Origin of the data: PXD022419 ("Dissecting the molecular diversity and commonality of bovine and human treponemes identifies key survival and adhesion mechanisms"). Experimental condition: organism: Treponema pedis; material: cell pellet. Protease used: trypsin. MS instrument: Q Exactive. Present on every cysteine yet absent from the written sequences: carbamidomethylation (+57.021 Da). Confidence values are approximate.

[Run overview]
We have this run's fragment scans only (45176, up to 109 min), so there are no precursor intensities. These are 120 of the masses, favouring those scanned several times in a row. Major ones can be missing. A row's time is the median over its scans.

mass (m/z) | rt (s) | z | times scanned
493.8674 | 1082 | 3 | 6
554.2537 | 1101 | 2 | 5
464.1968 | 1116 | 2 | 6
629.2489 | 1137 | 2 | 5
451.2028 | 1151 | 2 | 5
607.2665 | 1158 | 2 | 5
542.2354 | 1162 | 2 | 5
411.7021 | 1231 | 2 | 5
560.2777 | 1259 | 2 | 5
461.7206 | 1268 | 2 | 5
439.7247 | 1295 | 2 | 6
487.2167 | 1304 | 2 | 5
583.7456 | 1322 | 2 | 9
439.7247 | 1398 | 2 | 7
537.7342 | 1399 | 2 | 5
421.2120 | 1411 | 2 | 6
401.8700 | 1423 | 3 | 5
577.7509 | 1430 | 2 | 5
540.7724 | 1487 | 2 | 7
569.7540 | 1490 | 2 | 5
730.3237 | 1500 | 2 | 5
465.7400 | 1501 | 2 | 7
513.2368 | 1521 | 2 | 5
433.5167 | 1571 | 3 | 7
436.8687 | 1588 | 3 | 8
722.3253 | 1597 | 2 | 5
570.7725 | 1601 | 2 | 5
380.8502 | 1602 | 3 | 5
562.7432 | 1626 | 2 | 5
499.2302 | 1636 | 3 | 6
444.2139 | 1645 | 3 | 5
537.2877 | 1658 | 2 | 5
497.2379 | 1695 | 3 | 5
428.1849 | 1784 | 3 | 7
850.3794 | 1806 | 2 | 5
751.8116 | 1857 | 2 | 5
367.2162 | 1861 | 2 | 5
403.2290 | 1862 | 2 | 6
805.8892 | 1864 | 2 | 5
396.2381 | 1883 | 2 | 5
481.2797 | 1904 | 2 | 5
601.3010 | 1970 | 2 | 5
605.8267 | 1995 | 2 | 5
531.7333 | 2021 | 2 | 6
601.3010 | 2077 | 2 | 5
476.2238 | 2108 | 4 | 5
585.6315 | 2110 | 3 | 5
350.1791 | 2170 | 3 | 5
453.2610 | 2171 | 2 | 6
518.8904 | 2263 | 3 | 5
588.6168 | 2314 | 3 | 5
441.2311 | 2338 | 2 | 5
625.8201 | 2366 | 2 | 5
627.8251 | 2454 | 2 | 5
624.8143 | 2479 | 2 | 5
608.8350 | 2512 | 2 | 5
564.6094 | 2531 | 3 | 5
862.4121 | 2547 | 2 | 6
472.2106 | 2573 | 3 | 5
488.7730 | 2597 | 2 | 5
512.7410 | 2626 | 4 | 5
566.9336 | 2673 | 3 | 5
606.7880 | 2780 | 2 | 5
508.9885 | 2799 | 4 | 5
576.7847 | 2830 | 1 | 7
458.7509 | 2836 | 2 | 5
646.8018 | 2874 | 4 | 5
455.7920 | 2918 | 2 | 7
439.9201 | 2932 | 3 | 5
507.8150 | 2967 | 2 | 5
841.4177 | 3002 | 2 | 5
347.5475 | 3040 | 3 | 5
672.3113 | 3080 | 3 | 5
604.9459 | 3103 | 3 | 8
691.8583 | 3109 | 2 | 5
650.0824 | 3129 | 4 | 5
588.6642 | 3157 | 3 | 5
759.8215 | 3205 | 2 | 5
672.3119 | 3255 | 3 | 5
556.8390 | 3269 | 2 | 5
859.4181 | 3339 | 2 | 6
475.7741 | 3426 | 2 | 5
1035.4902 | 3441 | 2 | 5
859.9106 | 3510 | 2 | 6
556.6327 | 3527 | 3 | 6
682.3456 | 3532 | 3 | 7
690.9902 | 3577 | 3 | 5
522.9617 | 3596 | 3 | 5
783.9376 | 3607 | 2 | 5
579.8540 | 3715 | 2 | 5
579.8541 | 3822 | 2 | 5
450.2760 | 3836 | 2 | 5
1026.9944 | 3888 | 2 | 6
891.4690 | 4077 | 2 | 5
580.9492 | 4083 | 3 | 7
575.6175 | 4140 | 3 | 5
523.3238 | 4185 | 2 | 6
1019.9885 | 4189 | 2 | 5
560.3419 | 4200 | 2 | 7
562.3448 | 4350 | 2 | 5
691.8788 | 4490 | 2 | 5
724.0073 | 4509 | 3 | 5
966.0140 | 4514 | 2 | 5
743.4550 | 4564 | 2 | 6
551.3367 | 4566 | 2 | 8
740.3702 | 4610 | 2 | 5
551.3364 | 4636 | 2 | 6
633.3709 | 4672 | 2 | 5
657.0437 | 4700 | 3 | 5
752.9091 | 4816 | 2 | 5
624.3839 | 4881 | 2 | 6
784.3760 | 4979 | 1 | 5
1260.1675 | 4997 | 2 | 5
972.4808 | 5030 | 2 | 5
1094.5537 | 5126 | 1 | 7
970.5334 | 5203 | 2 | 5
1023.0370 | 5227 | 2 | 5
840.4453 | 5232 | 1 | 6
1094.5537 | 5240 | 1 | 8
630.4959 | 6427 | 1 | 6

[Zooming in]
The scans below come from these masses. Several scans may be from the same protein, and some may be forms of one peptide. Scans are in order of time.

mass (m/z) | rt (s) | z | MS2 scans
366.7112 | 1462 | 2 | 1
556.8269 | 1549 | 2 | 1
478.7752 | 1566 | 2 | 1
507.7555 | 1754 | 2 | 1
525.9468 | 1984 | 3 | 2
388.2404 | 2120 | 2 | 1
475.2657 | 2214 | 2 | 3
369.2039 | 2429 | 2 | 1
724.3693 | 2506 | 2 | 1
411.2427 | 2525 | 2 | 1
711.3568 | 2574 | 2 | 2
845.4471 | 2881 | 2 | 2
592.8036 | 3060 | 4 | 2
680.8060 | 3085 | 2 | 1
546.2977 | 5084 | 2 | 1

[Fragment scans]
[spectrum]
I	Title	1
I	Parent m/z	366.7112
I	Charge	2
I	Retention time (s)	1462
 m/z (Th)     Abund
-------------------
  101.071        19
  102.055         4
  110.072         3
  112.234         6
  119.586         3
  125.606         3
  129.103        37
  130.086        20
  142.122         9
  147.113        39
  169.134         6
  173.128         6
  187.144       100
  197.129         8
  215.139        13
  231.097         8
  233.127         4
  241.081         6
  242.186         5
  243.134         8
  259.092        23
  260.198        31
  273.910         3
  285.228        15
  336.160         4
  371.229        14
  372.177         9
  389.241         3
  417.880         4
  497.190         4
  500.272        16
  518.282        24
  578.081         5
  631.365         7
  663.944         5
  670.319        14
Fragment matches: 518.282 is y5, 631.365 is y6, 215.139 is b2, 500.272 is y5-H2O, 197.129 is b2-H2O, 187.144 is a2, 102.055 is Imm-E
Candidate sequences: {"TLASEVL": "speculative"}
From: BFD-like [2Fe-2S] binding domain-containing protein (SAMN04487977_10695, A0A1H9H8X8, Treponema bryantii), if the peptide is right

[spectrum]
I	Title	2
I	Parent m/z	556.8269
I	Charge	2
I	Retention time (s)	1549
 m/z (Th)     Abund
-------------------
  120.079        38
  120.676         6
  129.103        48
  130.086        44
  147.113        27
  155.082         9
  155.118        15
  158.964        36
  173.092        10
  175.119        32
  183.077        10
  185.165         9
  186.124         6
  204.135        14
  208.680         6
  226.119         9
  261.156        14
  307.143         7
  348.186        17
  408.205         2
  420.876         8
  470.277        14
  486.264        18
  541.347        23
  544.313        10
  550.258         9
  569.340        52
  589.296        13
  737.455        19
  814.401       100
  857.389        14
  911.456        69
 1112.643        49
Fragment matches: 147.113 is y1, 204.135 is y2, 261.156 is y3, 348.186 is y4, 544.313 is y6, 470.277 is b4, 569.340 is b5, 129.103 is y1-H2O, 130.086 is y1-NH3, 186.124 is y2-H2O, 541.347 is a5, 1112.643 is precursor
Candidate sequences: {"RIEAVPVSGGK": "firm"}
From: Outer membrane lipoprotein carrier protein LolA (TPE_0977, S5ZZ41, Treponema pedis)

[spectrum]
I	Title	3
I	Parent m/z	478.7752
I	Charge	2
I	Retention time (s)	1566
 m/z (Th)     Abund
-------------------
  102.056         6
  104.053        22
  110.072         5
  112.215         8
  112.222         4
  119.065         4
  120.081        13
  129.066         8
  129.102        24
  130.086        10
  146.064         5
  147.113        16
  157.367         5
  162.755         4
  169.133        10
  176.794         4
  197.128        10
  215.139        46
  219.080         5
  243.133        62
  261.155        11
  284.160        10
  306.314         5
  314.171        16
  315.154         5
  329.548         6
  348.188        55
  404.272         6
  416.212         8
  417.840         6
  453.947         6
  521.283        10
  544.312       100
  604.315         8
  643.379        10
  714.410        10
Relative to scan 2, the neutral mass is about 156.10 Da lighter. Shared peaks include that scan's y1, y3, y4 and y6. Shifted by that mass: that scan's b4 to 314.171 (b3 here).
Fragment matches: 147.113 is y1, 261.155 is y3, 348.188 is y4, 544.312 is y6, 643.379 is y7, 714.410 is y8, 243.133 is b2, 314.171 is b3, 129.102 is y1-H2O, 130.086 is y1-NH3, 215.139 is a2, 169.133 is VP-CO internal, 197.128 is VP internal, 284.160 is PVS internal, 102.056 is Imm-E
Candidate sequences: {"IEAVPVSGGK": "firm"}
From: Outer membrane lipoprotein carrier protein LolA (TPE_0977, S5ZZ41, Treponema pedis)

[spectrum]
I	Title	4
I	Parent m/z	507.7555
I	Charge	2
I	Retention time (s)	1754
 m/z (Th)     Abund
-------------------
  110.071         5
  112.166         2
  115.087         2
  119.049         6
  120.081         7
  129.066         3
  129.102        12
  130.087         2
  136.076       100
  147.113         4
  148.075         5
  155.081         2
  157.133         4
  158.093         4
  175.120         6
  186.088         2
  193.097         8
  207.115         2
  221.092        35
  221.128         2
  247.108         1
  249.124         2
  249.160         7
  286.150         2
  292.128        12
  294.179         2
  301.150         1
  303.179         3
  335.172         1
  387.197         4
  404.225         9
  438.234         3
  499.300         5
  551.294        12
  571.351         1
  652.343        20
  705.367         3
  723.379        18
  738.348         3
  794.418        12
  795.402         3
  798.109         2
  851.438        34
Fragment matches: 175.120 is y1, 404.225 is y4, 551.294 is y5, 794.418 is y7, 851.438 is y8, 221.092 is b2, 158.093 is y1-NH3, 387.197 is y4-NH3, 193.097 is a2, 301.150 is GDK internal, 120.081 is Imm-F, 136.076 is Imm-Y
Candidate sequences: {"YGDKFAASR": "fair"}
From: Phage repressor protein C with HTH and peptisase S24 domain (HNP76_001911, A0A7W8G9Z7, Treponema ruminis), if the peptide is right

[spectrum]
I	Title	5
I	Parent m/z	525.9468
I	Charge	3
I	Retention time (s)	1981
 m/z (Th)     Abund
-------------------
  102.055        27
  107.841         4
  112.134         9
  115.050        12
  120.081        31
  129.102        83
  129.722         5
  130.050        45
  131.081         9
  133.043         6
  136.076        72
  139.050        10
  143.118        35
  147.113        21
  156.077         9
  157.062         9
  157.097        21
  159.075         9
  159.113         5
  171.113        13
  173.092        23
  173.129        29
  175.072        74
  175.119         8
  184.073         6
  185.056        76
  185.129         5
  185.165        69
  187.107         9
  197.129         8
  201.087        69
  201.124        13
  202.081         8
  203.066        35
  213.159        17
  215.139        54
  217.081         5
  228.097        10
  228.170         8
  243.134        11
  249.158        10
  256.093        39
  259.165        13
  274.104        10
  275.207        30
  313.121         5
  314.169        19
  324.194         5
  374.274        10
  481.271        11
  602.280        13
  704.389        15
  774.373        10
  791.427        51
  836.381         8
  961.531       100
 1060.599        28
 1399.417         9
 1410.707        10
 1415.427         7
Fragment matches: 147.113 is y1, 275.207 is y2, 374.274 is y3, 704.389 is y6, 791.427 is y7, 961.531 is y9, 481.271 is y9++, 1060.599 is y10, 203.066 is b2, 274.104 is b3, 129.102 is y1-H2O, 185.056 is b2-H2O, 256.093 is b3-H2O, 175.072 is a2, 314.169 is AEI internal, 102.055 is Imm-E
Candidate sequences: {"DSAEIVGLSNSEVKK": "firm"}
From: DUF5058 domain-containing protein (TPE_0676, S5ZKT9, Treponema pedis)

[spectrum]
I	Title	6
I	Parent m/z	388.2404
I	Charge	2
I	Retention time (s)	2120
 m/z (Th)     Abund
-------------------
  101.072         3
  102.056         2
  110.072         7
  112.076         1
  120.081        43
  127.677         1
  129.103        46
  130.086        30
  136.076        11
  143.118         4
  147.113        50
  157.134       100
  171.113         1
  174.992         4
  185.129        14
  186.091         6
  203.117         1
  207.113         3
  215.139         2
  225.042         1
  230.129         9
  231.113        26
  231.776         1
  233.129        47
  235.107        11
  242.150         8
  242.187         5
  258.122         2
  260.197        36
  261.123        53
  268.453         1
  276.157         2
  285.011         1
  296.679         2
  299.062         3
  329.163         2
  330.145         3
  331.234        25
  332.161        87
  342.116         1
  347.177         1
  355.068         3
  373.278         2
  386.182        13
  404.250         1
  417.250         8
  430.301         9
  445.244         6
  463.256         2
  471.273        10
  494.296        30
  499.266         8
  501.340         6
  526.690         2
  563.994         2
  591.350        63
Fragment matches: 147.113 is y1, 260.197 is y2, 331.234 is y3, 494.296 is y4, 591.350 is y5, 185.129 is b2, 445.244 is b4, 129.103 is y1-H2O, 130.086 is y1-NH3, 242.187 is y2-H2O, 157.134 is a2, 417.250 is a4, 207.113 is YA-CO internal, 233.129 is PY-CO internal, 235.107 is YA internal, 261.123 is PY internal, 332.161 is PYA internal, 136.076 is Imm-Y
Candidate sequences: {"ALPYALK": "good"}
From: C4 zinc finger (TPE_2193, S5ZPV8, Treponema pedis)

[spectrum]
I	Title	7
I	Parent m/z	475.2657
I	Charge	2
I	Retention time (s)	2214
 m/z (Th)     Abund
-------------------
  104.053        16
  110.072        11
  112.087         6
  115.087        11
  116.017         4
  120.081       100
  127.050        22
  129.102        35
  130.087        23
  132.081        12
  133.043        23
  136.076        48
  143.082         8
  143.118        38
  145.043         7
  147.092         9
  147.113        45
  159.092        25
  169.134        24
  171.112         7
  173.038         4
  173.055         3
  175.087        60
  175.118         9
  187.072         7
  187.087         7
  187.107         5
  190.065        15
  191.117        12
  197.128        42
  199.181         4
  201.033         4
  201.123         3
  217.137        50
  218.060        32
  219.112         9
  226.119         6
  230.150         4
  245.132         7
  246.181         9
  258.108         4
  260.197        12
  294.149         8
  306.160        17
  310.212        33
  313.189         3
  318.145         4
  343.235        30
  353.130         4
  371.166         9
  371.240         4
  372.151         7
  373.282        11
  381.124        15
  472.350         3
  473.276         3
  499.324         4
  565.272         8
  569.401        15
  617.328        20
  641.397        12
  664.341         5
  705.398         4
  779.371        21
Fragment matches: 147.113 is y1, 260.197 is y2, 373.282 is y3, 472.350 is y4, 569.401 is y5, 218.060 is b2, 381.124 is b3, 129.102 is y1-H2O, 130.087 is y1-NH3, 133.043 is a1, 190.065 is a2, 353.130 is a3, 310.212 is PVI internal, 318.145 is GYP internal, 473.276 is YPVI internal, 136.076 is Imm-Y
Candidate sequences: {"CGYPVIIK": "firm"}
From: biotin carboxylase (HMPREF9195_00470, A0AA87TFP2, Treponema medium)

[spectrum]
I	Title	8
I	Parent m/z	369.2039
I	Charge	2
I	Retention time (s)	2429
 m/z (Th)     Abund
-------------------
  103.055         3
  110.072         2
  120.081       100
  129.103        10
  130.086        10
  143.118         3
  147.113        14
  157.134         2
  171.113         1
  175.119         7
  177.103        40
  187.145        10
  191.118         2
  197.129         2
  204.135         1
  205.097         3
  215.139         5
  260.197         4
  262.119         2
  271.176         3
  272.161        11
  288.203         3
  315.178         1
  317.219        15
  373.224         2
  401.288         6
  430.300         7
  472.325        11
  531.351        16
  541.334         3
Fragment matches: nothing assigned
Candidate sequences: unknown

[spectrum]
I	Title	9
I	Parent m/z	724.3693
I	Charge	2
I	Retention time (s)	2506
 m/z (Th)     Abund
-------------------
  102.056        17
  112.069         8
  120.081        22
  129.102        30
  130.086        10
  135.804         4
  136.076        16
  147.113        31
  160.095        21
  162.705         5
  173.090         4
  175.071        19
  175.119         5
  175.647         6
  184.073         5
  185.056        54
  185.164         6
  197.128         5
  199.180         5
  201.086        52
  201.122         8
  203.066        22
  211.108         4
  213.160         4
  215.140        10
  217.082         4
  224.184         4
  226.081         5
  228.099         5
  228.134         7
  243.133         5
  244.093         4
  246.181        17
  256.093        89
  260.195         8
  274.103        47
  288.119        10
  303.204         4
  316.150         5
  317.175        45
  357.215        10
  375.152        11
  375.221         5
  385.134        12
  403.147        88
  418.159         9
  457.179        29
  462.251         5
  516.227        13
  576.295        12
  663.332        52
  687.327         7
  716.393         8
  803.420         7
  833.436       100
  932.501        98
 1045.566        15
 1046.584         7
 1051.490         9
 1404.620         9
Relative to scan 5, the neutral mass is about 128.09 Da lighter. The peaks in common include that scan's b2, b3 and y1. Shifted by that mass: scan 5's y3 to 246.181 (y2 here), y6 to 576.295 (y5 here), y7 to 663.332 (y6 here), y9 to 833.436 (y8 here), y10 to 932.501 (y9 here).
Fragment matches: 147.113 is y1, 246.181 is y2, 375.221 is y3, 462.251 is y4, 576.295 is y5, 663.332 is y6, 833.436 is y8, 932.501 is y9, 203.066 is b2, 274.103 is b3, 403.147 is b4, 516.227 is b5, 129.102 is y1-H2O, 130.086 is y1-NH3, 357.215 is y3-H2O, 185.056 is b2-H2O, 256.093 is b3-H2O, 385.134 is b4-H2O, 175.071 is a2, 375.152 is a4, 173.090 is AE-CO internal, 185.164 is IV-CO internal, 201.086 is AE internal, 201.122 is LS internal, 213.160 is IV internal, 215.140 is EI-CO internal, 217.082 is SE internal, 243.133 is EI internal, 288.119 is SAE internal, 316.150 is SEV internal, 418.159 is SNSE internal, 102.056 is Imm-E
Candidate sequences: {"DSAEIVGLSNSEVK": "firm"}
From: DUF5058 domain-containing protein (TPE_0676, S5ZKT9, Treponema pedis)

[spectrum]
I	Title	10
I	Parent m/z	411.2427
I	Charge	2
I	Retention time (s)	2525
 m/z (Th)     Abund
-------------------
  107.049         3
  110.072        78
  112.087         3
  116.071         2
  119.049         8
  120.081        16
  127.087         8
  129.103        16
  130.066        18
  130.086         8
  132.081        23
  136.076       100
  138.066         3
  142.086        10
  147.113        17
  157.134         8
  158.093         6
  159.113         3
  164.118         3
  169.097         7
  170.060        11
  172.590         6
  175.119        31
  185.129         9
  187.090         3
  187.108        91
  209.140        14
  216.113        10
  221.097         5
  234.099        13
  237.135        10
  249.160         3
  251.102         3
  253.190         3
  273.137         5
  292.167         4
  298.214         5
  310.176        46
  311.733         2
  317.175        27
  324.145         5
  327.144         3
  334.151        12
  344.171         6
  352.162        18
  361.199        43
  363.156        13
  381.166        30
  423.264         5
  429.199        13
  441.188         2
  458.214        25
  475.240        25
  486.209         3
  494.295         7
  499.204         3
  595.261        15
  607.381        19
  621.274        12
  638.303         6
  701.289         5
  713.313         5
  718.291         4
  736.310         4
Fragment matches: 147.113 is y1, 310.176 is y2, 423.264 is y3, 494.295 is y4, 607.381 is y5, 129.103 is y1-H2O, 130.086 is y1-NH3, 292.167 is y2-H2O, 187.108 is a2, 298.214 is LAI internal, 136.076 is Imm-Y
Candidate sequences: {"DVLAIYK": "firm"}
From: Alcohol dehydrogenase iron-type/glycerol dehydrogenase GldA domain-containing protein (HMPREF9195_02382, A0AA87TDX6, Treponema medium)

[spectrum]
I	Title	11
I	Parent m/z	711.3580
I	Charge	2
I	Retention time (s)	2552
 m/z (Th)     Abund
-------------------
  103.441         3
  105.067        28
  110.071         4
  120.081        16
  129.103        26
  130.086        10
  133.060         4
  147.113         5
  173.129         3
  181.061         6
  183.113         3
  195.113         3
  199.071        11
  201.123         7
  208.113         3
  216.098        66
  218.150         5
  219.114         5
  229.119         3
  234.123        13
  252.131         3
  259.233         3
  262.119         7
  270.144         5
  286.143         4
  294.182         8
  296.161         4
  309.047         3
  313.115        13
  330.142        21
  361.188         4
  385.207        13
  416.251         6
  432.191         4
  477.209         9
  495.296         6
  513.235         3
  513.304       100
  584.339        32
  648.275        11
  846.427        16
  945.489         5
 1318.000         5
Fragment matches: 147.113 is y1, 218.150 is y2, 416.251 is y4, 513.304 is y5, 584.339 is y6, 846.427 is y8, 216.098 is b2, 330.142 is b3, 477.209 is b4, 129.103 is y1-H2O, 130.086 is y1-NH3, 201.123 is y2-NH3, 495.296 is y5-H2O, 199.071 is b2-NH3, 313.115 is b3-NH3, 195.113 is PP internal, 234.123 is NF-CO internal, 262.119 is NF internal, 270.144 is PTA internal, 296.161 is PPT internal, 361.188 is NFV internal, 120.081 is Imm-F
Candidate sequences: {"SQNFVFDAPPTAK": "firm"}
From: Outer membrane lipoprotein carrier protein LolA (TPE_0977, S5ZZ41, Treponema pedis)

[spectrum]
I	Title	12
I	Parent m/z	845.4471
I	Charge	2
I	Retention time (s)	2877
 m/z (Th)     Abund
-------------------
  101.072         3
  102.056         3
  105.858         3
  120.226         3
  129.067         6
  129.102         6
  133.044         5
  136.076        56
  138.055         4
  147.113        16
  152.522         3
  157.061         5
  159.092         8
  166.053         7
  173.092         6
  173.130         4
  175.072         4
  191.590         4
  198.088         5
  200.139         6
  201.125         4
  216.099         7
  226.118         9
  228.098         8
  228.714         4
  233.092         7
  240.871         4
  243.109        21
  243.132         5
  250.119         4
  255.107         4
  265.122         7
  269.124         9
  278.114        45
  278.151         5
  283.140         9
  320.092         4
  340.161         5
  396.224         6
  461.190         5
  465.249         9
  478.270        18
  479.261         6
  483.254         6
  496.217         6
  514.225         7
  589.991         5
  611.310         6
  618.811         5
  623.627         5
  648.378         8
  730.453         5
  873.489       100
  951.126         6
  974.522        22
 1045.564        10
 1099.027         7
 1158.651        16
Fragment matches: 147.113 is y1, 278.151 is y2, 478.270 is y4, 648.378 is y6, 873.489 is y8, 974.522 is y9, 1045.564 is y10, 1158.651 is y11, 175.072 is b2, 129.102 is y1-H2O, 479.261 is y9-NH3++, 157.061 is b2-H2O, 228.098 is b3-H2O, 514.225 is b7-H2O, 198.088 is SAG-H2O internal, 216.099 is SAG internal, 283.140 is PQG internal, 396.224 is PQGL internal, 483.254 is PQGLS internal, 101.072 is Imm-Q
Candidate sequences: {"SSAGGTALATPQGLSLMK": "firm"}
From: Outer membrane lipoprotein carrier protein LolA (TPE_0977, S5ZZ41, Treponema pedis)

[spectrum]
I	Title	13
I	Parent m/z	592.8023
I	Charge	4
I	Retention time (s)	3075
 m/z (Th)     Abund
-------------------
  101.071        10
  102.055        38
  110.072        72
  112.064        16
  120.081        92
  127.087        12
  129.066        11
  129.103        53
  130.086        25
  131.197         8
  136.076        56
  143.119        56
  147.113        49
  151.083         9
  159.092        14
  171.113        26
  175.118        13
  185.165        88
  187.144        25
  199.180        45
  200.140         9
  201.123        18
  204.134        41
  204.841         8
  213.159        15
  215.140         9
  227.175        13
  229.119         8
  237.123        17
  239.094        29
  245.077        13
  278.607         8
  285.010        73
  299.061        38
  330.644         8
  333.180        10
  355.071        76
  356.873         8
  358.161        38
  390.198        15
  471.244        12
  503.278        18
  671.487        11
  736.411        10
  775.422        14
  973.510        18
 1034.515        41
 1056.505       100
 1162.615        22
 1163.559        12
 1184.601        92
Fragment matches: nothing assigned
Candidate sequences: unidentified

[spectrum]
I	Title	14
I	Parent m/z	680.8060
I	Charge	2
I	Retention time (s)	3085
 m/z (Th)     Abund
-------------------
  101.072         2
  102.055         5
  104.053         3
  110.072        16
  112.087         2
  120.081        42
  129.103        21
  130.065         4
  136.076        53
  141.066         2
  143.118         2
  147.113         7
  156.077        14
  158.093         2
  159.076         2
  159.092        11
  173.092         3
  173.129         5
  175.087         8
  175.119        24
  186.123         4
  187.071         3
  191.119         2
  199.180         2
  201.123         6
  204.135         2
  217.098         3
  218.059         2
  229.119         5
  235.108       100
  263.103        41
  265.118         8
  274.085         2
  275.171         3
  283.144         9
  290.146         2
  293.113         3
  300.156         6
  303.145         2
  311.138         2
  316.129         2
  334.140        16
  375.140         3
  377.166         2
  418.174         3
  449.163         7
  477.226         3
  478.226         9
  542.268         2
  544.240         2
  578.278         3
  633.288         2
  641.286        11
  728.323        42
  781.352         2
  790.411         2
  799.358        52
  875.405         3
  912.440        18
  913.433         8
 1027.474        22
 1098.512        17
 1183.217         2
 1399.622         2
Fragment matches: 175.119 is y1, 290.146 is y2, 478.226 is y4, 641.286 is y5, 728.323 is y6, 799.358 is y7, 912.440 is y8, 1027.474 is y9, 1098.512 is y10, 263.103 is b2, 334.140 is b3, 449.163 is b4, 633.288 is b6, 158.093 is y1-NH3, 781.352 is y7-H2O, 316.129 is b3-H2O, 544.240 is b5-H2O, 235.108 is a2, 141.066 is AS-H2O internal, 159.076 is AS internal, 187.071 is AD internal, 201.123 is DL-CO internal, 229.119 is DL internal, 300.156 is ADL internal, 112.087 is Imm-R-NH3, 120.081 is Imm-F, 136.076 is Imm-Y
Candidate sequences: {"DFADLASYSTDR": "firm"}
From: C4 zinc finger (TPE_2193, S5ZPV8, Treponema pedis)

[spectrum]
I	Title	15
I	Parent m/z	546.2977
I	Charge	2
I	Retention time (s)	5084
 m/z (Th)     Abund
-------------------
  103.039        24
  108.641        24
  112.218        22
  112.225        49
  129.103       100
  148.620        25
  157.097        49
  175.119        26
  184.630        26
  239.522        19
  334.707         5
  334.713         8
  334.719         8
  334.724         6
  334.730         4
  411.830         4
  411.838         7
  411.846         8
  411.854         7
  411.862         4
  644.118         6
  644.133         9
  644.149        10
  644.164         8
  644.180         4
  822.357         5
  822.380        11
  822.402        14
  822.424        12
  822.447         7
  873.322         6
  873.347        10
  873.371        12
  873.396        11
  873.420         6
Fragment matches: nothing assigned
Candidate sequences: no reliable match

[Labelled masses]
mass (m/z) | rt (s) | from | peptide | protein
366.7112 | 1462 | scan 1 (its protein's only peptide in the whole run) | TLASEVL (only a guess) | BFD-like [2Fe-2S] binding domain-containing protein (A0A1H9H8X8), if the peptide is right (rests on one peptide)
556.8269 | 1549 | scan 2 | RIEAVPVSGGK | Outer membrane lipoprotein carrier protein LolA (S5ZZ41)
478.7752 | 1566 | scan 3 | IEAVPVSGGK | Outer membrane lipoprotein carrier protein LolA (S5ZZ41)
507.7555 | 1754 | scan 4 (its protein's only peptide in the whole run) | YGDKFAASR (uncertain) | Phage repressor protein C with HTH and peptisase S24 domain (A0A7W8G9Z7), if the peptide is right (rests on one peptide)
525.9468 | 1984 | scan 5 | DSAEIVGLSNSEVKK | DUF5058 domain-containing protein (S5ZKT9)
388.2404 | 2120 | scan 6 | ALPYALK | C4 zinc finger (S5ZPV8)
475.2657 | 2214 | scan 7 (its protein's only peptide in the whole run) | CGYPVIIK | biotin carboxylase (A0AA87TFP2) (rests on one peptide)
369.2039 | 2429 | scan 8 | unknown | -
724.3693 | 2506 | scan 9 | DSAEIVGLSNSEVK | DUF5058 domain-containing protein (S5ZKT9)
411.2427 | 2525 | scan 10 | DVLAIYK | Alcohol dehydrogenase iron-type/glycerol dehydrogenase GldA domain-containing protein (A0AA87TDX6)
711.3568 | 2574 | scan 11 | SQNFVFDAPPTAK | Outer membrane lipoprotein carrier protein LolA (S5ZZ41)
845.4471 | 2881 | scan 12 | SSAGGTALATPQGLSLMK | Outer membrane lipoprotein carrier protein LolA (S5ZZ41)
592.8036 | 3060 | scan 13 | unknown | -
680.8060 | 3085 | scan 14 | DFADLASYSTDR | C4 zinc finger (S5ZPV8)
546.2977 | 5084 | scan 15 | unknown | -

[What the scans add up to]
- Scans 2, 3, 11 and 12: 4 peptides of Outer membrane lipoprotein carrier protein LolA (TPE_0977, S5ZZ41, Treponema pedis). These scans cover residues 135-152, 206-216 and 232-244 of its 253 residues.
- Scans 5 and 9: 2 peptides of DUF5058 domain-containing protein (TPE_0676, S5ZKT9, Treponema pedis). These scans cover residues 37-51 of its 244 residues.
- Scans 6 and 14: 2 peptides of C4 zinc finger (TPE_2193, S5ZPV8, Treponema pedis). These scans cover residues 42-53 and 99-105 of its 119 residues.